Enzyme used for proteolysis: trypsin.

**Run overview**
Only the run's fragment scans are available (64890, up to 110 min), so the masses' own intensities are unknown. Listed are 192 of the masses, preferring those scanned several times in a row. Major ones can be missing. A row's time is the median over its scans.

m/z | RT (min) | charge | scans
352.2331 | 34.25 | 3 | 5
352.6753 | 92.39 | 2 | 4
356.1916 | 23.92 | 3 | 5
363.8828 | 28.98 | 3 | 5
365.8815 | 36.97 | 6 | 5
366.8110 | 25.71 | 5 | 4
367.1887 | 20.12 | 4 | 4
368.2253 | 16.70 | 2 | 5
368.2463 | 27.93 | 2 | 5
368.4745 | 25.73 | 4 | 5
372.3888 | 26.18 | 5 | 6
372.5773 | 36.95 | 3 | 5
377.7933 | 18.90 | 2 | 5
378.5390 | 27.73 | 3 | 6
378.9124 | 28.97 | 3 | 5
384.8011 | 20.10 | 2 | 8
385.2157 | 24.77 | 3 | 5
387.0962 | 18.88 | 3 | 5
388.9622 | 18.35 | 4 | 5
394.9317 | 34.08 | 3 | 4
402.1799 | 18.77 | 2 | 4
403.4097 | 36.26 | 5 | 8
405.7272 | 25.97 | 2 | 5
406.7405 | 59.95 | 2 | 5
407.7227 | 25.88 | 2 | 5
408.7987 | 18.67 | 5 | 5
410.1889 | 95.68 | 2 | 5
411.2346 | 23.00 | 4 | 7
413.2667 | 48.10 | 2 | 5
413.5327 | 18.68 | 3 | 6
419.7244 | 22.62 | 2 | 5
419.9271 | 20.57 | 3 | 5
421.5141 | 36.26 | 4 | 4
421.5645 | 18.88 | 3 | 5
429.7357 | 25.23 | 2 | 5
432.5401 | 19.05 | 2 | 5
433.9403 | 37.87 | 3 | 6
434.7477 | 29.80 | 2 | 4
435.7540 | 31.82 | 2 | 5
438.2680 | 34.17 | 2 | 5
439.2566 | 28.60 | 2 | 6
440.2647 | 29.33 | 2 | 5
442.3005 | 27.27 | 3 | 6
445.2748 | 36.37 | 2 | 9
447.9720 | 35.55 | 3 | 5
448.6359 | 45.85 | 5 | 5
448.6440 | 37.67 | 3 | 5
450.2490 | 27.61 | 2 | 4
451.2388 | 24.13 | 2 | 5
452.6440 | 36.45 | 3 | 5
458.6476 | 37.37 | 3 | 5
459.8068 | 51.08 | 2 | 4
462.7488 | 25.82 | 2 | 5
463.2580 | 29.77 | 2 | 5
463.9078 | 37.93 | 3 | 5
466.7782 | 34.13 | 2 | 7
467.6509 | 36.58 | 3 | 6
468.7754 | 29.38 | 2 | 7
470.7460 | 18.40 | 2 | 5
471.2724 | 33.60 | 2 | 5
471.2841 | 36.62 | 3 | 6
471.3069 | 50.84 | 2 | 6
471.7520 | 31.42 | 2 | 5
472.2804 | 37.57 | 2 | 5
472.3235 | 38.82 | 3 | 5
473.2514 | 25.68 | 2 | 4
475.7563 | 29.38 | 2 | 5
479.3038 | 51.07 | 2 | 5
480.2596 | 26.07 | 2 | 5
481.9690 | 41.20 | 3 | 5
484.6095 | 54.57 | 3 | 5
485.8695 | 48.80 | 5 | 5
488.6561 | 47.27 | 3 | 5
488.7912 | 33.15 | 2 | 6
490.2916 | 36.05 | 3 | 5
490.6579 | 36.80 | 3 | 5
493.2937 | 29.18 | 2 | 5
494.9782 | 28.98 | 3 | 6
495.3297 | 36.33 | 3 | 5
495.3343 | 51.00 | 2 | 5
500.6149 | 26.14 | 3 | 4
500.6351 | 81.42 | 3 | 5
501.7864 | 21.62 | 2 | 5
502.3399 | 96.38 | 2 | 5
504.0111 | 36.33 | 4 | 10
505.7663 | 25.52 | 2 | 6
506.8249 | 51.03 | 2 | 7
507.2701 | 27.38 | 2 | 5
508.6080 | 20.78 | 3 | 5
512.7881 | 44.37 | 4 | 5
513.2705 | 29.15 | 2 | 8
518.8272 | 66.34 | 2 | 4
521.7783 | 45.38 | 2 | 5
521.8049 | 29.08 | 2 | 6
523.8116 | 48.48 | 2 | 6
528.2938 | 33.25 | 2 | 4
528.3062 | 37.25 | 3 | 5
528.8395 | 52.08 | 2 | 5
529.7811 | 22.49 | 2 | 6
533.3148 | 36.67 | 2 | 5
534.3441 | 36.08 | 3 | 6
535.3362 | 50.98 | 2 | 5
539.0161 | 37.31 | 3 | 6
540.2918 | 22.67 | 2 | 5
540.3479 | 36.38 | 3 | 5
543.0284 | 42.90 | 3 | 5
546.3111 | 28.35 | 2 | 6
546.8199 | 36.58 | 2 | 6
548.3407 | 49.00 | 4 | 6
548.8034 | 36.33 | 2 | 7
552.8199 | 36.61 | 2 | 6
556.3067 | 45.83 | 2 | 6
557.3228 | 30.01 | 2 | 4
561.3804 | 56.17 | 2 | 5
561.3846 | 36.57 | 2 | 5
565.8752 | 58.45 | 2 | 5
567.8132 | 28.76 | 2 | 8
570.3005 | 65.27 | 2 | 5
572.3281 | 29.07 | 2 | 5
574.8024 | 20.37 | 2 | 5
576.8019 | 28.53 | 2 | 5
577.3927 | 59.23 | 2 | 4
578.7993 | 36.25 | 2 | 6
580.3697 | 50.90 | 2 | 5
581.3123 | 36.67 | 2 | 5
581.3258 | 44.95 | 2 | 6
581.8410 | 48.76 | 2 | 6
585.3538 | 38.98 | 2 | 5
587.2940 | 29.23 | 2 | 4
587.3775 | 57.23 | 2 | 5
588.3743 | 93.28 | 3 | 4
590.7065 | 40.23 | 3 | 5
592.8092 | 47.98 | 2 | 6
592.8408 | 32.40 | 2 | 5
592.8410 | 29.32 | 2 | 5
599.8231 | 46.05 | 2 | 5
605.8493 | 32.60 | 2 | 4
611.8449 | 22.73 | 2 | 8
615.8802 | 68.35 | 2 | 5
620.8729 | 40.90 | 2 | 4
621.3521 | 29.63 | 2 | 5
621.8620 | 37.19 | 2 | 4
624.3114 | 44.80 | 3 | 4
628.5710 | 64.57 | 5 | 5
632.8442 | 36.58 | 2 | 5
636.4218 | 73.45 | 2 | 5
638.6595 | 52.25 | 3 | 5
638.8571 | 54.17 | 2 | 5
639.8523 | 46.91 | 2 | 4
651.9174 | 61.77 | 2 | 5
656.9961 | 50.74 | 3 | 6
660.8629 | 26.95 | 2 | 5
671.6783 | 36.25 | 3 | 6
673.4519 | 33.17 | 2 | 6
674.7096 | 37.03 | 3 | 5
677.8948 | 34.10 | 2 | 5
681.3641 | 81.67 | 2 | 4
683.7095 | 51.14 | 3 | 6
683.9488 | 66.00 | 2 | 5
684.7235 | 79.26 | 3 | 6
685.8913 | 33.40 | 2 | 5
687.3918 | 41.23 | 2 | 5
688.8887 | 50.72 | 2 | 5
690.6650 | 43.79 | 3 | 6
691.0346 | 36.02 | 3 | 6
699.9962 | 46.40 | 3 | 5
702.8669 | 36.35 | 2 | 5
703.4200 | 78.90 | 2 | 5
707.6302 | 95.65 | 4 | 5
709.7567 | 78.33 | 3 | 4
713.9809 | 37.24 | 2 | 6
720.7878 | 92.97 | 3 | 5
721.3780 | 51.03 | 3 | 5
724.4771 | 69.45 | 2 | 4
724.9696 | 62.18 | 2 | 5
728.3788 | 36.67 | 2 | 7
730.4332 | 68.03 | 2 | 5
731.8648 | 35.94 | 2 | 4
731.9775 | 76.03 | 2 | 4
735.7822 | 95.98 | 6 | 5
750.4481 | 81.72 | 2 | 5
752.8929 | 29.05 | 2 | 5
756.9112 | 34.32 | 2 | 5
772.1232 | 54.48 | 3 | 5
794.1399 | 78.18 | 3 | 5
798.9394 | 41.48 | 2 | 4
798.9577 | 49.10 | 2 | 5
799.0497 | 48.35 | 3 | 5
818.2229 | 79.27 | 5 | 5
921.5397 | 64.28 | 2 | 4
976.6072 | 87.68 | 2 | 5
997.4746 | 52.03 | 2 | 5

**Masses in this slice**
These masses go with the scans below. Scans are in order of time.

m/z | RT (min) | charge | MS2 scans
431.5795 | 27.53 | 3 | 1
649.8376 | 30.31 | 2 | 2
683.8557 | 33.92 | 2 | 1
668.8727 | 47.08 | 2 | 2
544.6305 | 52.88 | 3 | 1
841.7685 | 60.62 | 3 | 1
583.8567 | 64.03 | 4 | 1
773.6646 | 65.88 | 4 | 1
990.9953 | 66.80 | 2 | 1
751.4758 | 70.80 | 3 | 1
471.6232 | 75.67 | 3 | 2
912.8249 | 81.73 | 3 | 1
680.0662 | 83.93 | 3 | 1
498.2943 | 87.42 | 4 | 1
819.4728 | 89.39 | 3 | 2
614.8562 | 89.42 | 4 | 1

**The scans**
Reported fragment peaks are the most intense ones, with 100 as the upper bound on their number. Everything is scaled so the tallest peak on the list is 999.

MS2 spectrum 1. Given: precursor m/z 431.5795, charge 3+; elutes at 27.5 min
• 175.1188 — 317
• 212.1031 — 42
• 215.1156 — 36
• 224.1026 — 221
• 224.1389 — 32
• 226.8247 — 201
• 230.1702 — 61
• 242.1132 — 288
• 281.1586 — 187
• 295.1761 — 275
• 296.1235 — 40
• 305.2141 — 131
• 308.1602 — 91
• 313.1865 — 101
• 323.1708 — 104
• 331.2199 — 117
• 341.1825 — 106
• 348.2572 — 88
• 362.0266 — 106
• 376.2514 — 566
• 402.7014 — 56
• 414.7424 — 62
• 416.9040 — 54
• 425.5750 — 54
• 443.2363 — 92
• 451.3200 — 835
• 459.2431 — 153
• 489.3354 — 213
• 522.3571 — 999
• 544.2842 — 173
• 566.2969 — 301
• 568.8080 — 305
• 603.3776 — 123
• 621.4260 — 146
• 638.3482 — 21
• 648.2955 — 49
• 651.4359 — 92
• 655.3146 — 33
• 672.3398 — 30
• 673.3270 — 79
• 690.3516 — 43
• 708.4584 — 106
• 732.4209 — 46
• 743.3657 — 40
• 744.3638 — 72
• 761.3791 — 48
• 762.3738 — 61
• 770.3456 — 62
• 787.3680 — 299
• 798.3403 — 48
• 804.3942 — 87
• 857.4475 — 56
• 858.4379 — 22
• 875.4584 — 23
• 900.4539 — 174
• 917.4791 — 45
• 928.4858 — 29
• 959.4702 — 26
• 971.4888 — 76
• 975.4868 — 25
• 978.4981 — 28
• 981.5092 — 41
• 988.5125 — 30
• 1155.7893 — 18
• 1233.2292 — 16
Peak identities: 175.12 y1; 281.16 y4²⁺; 305.21 tag ion; 331.22 y2; 348.26 a1; 376.25 b1; 402.70 y6²⁺; 425.58 parent-H2O³⁺; 443.24 y3-NH3; 459.24 y7²⁺; 489.34 b2; 544.28 y4-NH3; 603.38 b3; 672.34 y5-H2O; 673.33 y5-NH3; 690.35 y5; 732.42 b4; 787.37 y6-NH3; 804.39 y6; 900.45 y7-NH3; 917.48 y7
Proposed sequence: (+304.21)-AINETERR - confident

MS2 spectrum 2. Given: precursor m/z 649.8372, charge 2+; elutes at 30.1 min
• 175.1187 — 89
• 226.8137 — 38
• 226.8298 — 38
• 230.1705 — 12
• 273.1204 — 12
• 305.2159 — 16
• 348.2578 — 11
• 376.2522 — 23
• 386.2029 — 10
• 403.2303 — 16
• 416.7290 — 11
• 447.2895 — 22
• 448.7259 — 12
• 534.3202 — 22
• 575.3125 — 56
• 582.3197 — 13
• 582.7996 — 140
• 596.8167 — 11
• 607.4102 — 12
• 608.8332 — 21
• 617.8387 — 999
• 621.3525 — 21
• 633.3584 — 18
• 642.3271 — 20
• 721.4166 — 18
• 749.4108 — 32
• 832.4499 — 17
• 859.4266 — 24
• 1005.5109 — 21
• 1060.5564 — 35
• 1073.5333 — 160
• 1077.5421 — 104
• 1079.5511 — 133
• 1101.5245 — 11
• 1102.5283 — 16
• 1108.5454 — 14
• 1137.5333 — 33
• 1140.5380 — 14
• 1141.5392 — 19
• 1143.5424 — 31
Peak identities: 175.12 y1; 273.12 y2-NH3; 305.22 tag ion; 348.26 a1; 376.25 b1; 386.20 y3-NH3; 403.23 y3; 447.29 b2; 534.32 b3; 617.84 parent-CH4SO²⁺; 621.35 b4; 721.42 a5; 749.41 b5; 832.45 b6-CH4SO; 859.43 y8-CH4SO; 1060.56 b8-CH4SO
Proposed sequence: (+304.21)-AASSQM(+15.99)LDR - fairly confident

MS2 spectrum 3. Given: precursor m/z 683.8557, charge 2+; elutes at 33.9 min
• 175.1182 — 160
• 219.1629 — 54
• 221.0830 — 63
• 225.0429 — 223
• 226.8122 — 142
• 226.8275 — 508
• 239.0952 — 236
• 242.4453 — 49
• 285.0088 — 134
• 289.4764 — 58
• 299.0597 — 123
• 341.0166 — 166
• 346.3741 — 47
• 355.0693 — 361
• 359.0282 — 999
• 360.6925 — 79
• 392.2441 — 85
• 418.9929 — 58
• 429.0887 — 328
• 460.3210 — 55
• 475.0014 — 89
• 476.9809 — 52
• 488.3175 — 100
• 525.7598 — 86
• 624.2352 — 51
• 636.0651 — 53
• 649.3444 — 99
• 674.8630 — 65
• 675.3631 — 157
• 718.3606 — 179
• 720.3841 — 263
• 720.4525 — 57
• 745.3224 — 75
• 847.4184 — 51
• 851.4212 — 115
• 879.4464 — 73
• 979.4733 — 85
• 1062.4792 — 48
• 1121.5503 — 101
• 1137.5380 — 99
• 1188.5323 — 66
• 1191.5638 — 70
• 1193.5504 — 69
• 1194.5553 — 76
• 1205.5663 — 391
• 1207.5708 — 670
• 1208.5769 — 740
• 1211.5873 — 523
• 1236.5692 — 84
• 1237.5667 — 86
Peak identities: 175.12 y1; 392.24 b1; 649.34 b3; 718.36 y7; 720.38 b4; 851.42 b5; 979.47 b6; 1121.55 b8
Proposed sequence: (+304.21)-SQEAMQAAAR - fairly confident

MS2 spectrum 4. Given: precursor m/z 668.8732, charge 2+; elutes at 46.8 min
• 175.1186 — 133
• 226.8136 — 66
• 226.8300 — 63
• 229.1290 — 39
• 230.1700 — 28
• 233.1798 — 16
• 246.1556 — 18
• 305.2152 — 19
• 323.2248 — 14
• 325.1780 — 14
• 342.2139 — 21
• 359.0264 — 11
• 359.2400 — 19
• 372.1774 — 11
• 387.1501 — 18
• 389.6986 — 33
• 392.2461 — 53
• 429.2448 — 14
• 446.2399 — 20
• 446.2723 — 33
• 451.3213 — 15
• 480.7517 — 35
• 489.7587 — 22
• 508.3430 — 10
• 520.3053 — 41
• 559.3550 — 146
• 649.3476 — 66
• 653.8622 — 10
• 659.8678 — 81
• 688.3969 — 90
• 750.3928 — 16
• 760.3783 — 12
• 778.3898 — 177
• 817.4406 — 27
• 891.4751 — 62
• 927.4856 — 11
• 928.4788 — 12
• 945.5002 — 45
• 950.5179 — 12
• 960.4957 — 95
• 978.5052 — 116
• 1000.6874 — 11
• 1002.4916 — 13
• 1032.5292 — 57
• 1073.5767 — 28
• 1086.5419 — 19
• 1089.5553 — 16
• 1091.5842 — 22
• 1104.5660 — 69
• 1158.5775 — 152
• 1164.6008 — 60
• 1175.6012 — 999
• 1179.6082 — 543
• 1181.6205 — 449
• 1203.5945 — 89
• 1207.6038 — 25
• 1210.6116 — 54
Peak identities: 175.12 y1; 229.13 y2-NH3; 246.16 y2; 305.22 tag ion; 342.21 y3-NH3; 359.24 y3; 372.18 int EEL; 387.15 int QEE; 392.25 b1; 429.24 y4-NH3; 446.27 y4; 520.31 b2; 559.36 y5; 649.35 b3; 659.87 parent-H2O²⁺; 688.40 y6; 750.39 a4; 760.38 b4-H2O; 778.39 b4; 817.44 y7; 891.48 b5; 927.49 y8-H2O; 928.48 y8-NH3; 945.50 y8; 960.50 b6-H2O; 978.51 b6; 1073.58 b7-H2O; 1091.58 b7
Proposed sequence: (+304.21)-SQEELSIAR - confident

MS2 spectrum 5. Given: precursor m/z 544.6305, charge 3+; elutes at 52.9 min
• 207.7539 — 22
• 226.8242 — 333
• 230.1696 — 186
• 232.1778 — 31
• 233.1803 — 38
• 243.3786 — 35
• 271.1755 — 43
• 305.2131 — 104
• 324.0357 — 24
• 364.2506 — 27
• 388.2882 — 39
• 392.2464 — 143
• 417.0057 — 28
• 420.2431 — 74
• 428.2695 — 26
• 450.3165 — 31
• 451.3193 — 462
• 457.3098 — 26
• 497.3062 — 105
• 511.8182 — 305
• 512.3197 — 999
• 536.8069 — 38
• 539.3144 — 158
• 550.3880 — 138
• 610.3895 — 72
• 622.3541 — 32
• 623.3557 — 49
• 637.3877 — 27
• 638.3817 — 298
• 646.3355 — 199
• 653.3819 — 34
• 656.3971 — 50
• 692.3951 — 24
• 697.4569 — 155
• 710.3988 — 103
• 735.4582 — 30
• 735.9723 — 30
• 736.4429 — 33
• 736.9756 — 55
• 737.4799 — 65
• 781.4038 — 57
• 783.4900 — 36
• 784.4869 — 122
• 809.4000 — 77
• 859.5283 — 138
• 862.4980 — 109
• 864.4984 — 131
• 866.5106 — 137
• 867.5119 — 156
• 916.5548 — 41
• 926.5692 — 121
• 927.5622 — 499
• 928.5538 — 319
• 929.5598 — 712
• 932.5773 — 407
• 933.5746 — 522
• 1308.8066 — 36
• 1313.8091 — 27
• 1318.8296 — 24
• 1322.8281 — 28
Peak identities: 305.21 tag ion; 392.25 a1; 420.24 b1; 451.32 y1; 646.34 b3; 653.38 y3; 692.40 y4-H2O; 710.40 y4; 781.40 a4; 809.40 b4
Proposed sequence: (+304.21)-DPEYLGDSK(+304.21) - fairly confident

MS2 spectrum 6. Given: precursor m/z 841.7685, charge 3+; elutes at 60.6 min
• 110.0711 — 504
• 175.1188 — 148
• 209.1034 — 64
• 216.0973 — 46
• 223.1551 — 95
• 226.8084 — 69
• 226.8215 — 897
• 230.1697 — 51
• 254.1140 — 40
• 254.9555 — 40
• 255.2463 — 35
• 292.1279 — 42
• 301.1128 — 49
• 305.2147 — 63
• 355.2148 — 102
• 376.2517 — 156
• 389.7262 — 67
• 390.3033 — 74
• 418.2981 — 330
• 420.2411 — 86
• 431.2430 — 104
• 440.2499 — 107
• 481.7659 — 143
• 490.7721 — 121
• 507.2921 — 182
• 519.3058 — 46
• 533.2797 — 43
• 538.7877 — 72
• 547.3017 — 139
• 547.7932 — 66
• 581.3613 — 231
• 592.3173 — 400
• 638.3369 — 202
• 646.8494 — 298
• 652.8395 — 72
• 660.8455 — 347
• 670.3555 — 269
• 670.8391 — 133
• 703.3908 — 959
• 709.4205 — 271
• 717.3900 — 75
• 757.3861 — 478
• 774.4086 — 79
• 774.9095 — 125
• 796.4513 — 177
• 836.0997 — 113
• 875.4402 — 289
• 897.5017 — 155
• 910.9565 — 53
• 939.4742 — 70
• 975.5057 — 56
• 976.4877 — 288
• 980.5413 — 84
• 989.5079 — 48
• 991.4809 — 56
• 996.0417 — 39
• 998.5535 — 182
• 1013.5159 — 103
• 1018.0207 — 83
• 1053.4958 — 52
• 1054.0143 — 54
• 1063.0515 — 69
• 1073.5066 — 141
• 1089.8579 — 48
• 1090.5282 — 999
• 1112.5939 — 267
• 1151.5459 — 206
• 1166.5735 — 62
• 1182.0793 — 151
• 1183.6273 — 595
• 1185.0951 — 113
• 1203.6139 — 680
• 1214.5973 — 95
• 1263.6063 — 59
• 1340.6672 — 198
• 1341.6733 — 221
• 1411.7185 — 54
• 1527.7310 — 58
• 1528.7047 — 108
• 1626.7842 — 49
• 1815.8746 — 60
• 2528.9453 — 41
Peak identities: 110.07 H immonium; 175.12 y1; 209.10 int AH; 216.10 int QS; 292.13 int YQ; 305.21 tag ion; 390.30 a1; 418.30 b1; 547.30 y5; 581.36 b2; 660.85 b9²⁺; 670.84 y13²⁺; 703.39 y7; 709.42 b3; 717.39 b10²⁺; 774.41 b11²⁺; 774.91 b11²⁺ iso1; 796.45 b4; 836.10 parent-NH3³⁺; 875.44 y9; 897.50 b5; 910.96 b14²⁺; 939.47 b15²⁺; 976.49 y10; 980.54 b6-H2O; 998.55 b6; 1053.50 y20²⁺; 1073.51 y11-NH3; 1090.53 y11; 1112.59 b7; 1166.57 b20-NH3²⁺; 1183.63 b8; 1203.61 y12; 1340.67 y13; 1341.67 y13 iso1; 1411.72 y14
Proposed sequence: (+304.21)-IYQSTTNAHINTGDGVGMAIR - tentative; (+304.21)-IYQSTTNAHINTGDGVGMALR - tentative
Leucine and isoleucine cannot be told apart here.

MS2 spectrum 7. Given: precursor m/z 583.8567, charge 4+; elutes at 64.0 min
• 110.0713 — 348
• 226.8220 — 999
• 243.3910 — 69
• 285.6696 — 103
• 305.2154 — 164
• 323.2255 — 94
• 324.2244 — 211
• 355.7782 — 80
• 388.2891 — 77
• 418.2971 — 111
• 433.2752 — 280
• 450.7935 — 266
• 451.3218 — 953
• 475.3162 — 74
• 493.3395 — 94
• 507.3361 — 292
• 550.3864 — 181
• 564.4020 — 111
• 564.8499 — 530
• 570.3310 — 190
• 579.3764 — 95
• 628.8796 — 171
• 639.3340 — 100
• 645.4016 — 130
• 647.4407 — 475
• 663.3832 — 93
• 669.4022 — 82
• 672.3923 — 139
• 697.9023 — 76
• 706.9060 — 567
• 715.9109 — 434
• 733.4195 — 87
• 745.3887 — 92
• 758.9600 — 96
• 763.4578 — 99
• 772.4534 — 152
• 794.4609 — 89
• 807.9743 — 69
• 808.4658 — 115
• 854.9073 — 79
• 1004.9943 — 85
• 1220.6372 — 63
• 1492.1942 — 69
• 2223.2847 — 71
Peak identities: 305.22 tag ion; 324.22 y3²⁺; 450.79 b2²⁺; 451.32 y1; 507.34 b3²⁺; 550.39 y2; 564.85 b4²⁺; 628.88 b5²⁺; 647.44 y3; 663.38 b6-H2O²⁺; 672.39 b6²⁺; 706.91 b7-H2O²⁺; 715.91 b7²⁺; 772.45 b8²⁺; 807.97 b9²⁺
Proposed sequence: (+304.21)-YK(+304.21)LDQSSLAAPVK(+304.21) - confident

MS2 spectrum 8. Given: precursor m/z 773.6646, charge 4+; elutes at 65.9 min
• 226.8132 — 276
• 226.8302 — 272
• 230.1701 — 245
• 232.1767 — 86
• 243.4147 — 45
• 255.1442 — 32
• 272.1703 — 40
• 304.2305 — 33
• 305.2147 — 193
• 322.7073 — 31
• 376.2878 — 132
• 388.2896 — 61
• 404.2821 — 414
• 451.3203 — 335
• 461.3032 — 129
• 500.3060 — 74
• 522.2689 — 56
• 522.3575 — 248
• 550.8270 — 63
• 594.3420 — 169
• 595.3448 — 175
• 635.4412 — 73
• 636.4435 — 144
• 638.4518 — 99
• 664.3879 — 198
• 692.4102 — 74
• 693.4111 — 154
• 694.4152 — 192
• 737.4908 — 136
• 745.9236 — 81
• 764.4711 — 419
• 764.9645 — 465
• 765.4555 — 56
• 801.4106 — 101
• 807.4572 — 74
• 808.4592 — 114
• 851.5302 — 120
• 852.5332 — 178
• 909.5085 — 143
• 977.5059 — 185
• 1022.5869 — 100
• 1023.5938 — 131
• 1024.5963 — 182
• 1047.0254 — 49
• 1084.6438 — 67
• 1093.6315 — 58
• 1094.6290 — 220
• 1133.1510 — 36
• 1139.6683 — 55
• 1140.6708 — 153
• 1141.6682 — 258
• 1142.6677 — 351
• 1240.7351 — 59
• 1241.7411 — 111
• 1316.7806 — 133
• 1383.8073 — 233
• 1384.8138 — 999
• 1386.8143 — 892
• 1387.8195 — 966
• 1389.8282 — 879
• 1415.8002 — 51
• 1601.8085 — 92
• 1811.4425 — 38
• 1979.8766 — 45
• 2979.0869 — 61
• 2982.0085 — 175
Peak identities: 255.14 y2-NH3; 272.17 y2; 305.21 tag ion; 500.31 b3²⁺; 522.27 y4; 550.83 b4²⁺; 664.39 b6²⁺; 745.92 b7²⁺; 801.41 y10²⁺; 851.53 b2-NH3; 1047.03 y14²⁺; 1601.81 y10
Proposed sequence: (+304.21)-K(+304.21)MMTLNYPEEK(+304.21)YEYSPR - fairly confident

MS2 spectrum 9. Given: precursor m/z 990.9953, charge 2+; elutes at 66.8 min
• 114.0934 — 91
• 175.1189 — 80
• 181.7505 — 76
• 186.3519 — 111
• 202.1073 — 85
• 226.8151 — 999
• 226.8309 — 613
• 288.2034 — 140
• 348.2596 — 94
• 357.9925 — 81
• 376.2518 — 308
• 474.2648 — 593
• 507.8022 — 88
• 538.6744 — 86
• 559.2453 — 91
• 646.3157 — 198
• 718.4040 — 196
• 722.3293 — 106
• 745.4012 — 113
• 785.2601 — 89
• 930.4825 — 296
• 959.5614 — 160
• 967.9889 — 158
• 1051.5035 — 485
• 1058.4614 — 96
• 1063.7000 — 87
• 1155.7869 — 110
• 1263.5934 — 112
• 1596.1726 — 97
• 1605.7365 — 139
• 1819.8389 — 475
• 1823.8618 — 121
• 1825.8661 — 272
Peak identities: 175.12 y1; 288.20 y2; 348.26 a1; 376.25 b1; 474.26 y4; 646.32 y6; 718.40 b4; 930.48 b6; 1051.50 y9; 1263.59 y11; 1605.74 y14
Proposed sequence: (+304.21)-ALS(+27.99)NPDLYEGDGELR - fairly confident

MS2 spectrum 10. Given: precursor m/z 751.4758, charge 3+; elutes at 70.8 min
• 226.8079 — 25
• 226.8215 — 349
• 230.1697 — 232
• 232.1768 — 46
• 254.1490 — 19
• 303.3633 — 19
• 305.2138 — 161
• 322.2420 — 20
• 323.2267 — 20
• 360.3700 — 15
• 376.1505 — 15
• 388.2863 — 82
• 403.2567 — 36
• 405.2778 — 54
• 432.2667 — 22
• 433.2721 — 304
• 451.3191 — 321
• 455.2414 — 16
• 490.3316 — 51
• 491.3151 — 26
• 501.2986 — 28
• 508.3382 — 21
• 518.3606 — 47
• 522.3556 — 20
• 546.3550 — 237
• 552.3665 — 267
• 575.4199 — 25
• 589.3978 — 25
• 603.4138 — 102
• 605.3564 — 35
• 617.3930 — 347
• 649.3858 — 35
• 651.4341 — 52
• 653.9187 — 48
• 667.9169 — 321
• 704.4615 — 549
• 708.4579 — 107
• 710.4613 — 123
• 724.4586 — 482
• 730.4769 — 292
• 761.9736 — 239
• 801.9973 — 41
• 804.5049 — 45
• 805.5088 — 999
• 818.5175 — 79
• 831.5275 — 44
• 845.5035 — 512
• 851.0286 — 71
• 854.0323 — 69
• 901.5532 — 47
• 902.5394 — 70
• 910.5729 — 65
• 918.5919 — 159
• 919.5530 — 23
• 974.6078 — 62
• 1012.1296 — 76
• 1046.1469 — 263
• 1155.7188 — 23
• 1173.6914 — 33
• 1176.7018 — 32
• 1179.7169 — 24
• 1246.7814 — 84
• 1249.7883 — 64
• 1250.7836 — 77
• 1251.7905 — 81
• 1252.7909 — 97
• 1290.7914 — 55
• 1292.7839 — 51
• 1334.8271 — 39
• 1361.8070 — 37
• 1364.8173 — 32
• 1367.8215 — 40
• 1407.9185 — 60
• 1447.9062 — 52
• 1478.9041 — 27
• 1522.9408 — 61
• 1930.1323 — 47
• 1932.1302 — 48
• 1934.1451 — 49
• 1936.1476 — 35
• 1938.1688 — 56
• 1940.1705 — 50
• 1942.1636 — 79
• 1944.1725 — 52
Peak identities: 254.15 int PGV; 305.21 tag ion; 403.26 y5²⁺; 405.28 a1; 433.27 b1; 451.32 y1; 490.33 int GK(+304.21); 518.36 a2; 546.36 b2; 552.37 y2; 589.40 a3; 603.41 int GK(+304.21)L; 605.36 int DGK(+304.21); 617.39 b3; 651.43 y3; 667.92 b7²⁺; 704.46 y8²⁺; 708.46 y4; 724.46 b8²⁺; 730.48 b4; 761.97 y9²⁺; 805.51 y5; 818.52 y10²⁺; 845.50 b5; 851.03 b11²⁺; 854.03 y11²⁺; 901.55 b12²⁺; 910.57 y12²⁺; 918.59 y6; 1334.83 b7; 1407.92 y8; 1447.91 b8; 1522.94 y9
Proposed sequence: (+304.21)-QLALDGK(+304.21)LPGVTK(+304.21) - confident

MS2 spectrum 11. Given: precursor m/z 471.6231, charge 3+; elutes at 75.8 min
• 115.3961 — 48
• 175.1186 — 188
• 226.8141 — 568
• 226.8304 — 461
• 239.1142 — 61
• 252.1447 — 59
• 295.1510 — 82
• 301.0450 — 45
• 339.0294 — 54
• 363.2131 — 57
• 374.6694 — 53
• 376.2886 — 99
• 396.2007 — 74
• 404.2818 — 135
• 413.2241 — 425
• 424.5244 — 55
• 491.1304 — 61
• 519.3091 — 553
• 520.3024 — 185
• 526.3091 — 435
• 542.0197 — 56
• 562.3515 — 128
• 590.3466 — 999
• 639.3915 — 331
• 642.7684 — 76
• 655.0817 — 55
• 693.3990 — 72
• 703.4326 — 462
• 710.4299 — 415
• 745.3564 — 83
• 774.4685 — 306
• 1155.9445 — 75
Peak identities: 175.12 y1; 239.11 int TH; 295.15 y2-NH3; 376.29 a1; 396.20 y3-NH3; 404.28 b1; 413.22 y3; 519.31 b2; 526.31 y4; 562.35 a3; 590.35 b3; 639.39 y5; 693.40 y6-NH3; 703.43 b4; 710.43 y6; 774.47 b5
Proposed sequence: (+304.21)-VDALALITHR - confident

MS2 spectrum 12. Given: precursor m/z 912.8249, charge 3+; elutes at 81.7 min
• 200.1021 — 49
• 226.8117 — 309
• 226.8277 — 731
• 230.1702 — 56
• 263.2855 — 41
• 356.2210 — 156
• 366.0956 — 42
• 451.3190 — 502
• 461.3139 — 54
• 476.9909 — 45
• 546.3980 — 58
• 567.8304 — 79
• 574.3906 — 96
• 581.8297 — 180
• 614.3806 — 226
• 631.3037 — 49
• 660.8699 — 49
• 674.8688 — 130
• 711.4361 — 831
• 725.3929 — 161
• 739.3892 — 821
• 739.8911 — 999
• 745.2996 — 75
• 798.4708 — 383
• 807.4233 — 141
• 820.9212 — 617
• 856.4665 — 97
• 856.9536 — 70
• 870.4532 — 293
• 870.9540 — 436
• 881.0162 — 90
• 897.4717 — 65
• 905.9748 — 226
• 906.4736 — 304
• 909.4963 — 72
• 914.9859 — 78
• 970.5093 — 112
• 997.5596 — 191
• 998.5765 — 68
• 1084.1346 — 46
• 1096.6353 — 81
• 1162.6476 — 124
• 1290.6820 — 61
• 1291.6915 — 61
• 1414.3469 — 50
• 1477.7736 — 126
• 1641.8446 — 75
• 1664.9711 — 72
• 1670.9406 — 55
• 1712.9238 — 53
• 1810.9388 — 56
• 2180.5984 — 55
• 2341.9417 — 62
Peak identities: 200.10 int AQ; 356.22 y3²⁺; 451.32 y1; 461.31 b1; 546.40 a2; 581.83 b7²⁺; 614.38 y2; 674.87 b8²⁺; 711.44 y3; 739.39 b9²⁺; 739.89 b9²⁺ iso1; 798.47 y4; 820.92 b10²⁺; 870.45 b11²⁺; 870.95 b11²⁺ iso1; 905.97 b12²⁺; 906.47 b12²⁺ iso1; 909.50 y5-NH3; 997.56 y6; 1096.64 y7; 1162.65 b7; 1477.77 b9; 1810.94 b12
Proposed sequence: (+304.21)-RLPFTNEWEYVAQSPYK(+304.21) - confident

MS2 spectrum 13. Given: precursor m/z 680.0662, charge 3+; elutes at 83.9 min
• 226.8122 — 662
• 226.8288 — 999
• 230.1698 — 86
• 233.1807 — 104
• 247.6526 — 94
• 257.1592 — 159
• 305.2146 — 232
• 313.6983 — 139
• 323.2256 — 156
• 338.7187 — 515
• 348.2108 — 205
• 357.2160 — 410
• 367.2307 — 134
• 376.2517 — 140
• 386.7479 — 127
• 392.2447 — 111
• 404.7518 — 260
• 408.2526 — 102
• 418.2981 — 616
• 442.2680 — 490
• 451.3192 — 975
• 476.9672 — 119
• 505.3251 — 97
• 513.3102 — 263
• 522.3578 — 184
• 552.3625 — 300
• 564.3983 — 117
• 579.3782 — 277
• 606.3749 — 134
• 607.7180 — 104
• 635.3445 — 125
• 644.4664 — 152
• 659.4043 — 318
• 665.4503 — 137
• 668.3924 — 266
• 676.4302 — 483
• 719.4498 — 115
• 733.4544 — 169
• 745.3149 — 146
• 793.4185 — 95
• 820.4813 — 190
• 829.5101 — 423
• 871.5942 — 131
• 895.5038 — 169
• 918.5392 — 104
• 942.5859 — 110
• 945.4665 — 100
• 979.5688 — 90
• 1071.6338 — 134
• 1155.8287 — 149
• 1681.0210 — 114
Peak identities: 257.16 b2²⁺; 305.21 tag ion; 313.70 b3²⁺; 348.21 b4-H2O²⁺; 357.22 b4²⁺; 376.25 b1; 404.75 b5-H2O²⁺; 442.27 b6²⁺; 451.32 y1; 513.31 b2; 552.36 y2; 665.45 y3; 895.50 y5
Proposed sequence: (+304.21)-AHLSIGLFDDLTK(+304.21) - confident

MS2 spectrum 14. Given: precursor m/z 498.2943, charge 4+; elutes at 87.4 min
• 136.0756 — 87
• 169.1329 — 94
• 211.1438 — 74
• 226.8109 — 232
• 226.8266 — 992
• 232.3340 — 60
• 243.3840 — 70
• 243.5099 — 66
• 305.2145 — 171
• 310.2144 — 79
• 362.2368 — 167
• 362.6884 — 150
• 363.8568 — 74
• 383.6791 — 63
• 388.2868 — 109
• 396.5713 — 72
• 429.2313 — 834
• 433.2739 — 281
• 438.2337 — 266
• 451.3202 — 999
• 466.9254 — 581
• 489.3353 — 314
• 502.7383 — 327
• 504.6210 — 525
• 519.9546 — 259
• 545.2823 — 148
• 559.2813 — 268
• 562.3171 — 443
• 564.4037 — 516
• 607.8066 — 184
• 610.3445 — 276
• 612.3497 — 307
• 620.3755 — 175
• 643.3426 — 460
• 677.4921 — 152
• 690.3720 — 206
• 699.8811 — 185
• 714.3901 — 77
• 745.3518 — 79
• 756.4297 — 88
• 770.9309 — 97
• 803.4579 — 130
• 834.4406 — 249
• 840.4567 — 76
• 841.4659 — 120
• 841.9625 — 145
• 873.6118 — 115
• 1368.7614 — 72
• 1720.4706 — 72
Peak identities: no ion series assigned
Proposed sequence: not identified

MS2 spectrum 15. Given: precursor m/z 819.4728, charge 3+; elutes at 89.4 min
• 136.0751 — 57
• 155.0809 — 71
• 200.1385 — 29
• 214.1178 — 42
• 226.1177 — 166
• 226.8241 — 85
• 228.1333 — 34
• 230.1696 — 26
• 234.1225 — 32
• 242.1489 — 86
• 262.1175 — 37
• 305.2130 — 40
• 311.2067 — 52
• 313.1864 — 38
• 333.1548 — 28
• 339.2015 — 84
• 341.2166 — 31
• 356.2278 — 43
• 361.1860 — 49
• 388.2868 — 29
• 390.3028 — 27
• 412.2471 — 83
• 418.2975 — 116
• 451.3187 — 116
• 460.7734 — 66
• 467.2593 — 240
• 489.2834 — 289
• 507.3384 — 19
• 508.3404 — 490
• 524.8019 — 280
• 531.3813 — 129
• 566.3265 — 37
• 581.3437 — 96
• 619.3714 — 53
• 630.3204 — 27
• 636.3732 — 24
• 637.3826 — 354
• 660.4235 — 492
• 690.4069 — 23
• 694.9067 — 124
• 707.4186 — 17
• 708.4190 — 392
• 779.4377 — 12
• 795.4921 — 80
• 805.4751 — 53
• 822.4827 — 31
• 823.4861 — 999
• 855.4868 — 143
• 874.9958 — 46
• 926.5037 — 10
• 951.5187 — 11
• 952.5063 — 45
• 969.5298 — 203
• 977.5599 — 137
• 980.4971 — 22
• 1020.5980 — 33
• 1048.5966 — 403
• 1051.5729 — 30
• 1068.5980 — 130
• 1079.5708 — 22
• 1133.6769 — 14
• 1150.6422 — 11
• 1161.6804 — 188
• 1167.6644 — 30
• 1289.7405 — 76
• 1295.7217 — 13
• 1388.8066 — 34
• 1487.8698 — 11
Peak identities: 136.08 Y immonium; 155.08 int PG; 200.14 int QV-CO; 214.12 int VN; 226.12 int PGA; 228.13 int QV; 234.12 int NF-CO; 242.15 int LQ; 262.12 int NF; 305.21 tag ion; 313.19 int ALQ; 333.15 int NFA; 339.20 int PGAL; 341.22 int LQV; 361.19 int VNF; 390.30 a1; 418.30 b1; 451.32 y1; 467.26 int PGALQ; 508.34 y2; 531.38 b2; 566.33 int PGALQV; 619.37 y3-H2O; 637.38 y3; 660.42 b3; 690.41 y4-H2O; 708.42 y4; 795.49 a4; 805.48 b4-H2O; 823.49 b4; 855.49 y5; 951.52 y6-H2O; 952.51 y6-NH3; 969.53 y6; 977.56 b6; 1020.60 a7; 1048.60 b7; 1051.57 y7-NH3; 1068.60 y7; 1150.64 y8-NH3; 1161.68 b8; 1167.66 y8; 1289.74 b9; 1295.72 y9; 1388.81 b10; 1487.87 b11
Proposed sequence: (+304.21)-LIEYPGALQVVNFAEGK(+304.21) - confident

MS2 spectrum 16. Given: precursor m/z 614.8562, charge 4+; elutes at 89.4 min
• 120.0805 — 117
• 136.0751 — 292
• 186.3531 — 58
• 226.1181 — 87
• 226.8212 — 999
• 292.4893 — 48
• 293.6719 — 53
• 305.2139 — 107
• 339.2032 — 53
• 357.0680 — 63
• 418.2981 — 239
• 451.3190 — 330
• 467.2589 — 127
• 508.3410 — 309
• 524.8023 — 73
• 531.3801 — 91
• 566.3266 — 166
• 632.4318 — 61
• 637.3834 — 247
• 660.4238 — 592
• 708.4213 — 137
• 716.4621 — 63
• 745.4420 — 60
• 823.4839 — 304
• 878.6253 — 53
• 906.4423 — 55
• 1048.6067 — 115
Same neutral mass as scan 15, in a different charge state and at about the same time. The peaks in common include that scan's b2, b3, b4, b7, y1, y2, y3 and y4.
Peak identities: 120.08 F immonium; 136.08 Y immonium; 226.12 int PGA; 305.21 tag ion; 339.20 int PGAL; 418.30 b1; 451.32 y1; 467.26 int PGALQ; 508.34 y2; 531.38 b2; 566.33 int PGALQV; 632.43 a3; 637.38 y3; 660.42 b3; 708.42 y4; 823.48 b4; 1048.61 b7
Proposed sequence: (+304.21)-LIEYPGALQVVNFAEGK(+304.21) - confident

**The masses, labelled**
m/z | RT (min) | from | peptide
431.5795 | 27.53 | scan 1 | (+304.21)-AINETERR
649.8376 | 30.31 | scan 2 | (+304.21)-AASSQM(+15.99)LDR
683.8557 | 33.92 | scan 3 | (+304.21)-SQEAMQAAAR
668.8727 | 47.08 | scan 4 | (+304.21)-SQEELSIAR
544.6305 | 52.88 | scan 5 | (+304.21)-DPEYLGDSK(+304.21)
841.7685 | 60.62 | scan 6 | (+304.21)-IYQSTTNAHINTGDGVGMAIR (I or L uncertain)
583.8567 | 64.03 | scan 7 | (+304.21)-YK(+304.21)LDQSSLAAPVK(+304.21)
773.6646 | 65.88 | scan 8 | (+304.21)-K(+304.21)MMTLNYPEEK(+304.21)YEYSPR
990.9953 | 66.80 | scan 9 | (+304.21)-ALS(+27.99)NPDLYEGDGELR
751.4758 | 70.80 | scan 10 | (+304.21)-QLALDGK(+304.21)LPGVTK(+304.21)
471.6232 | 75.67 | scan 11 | (+304.21)-VDALALITHR
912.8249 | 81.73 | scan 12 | (+304.21)-RLPFTNEWEYVAQSPYK(+304.21)
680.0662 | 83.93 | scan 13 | (+304.21)-AHLSIGLFDDLTK(+304.21)
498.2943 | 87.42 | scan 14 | unknown
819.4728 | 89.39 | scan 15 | (+304.21)-LIEYPGALQVVNFAEGK(+304.21)
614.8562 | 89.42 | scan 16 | (+304.21)-LIEYPGALQVVNFAEGK(+304.21)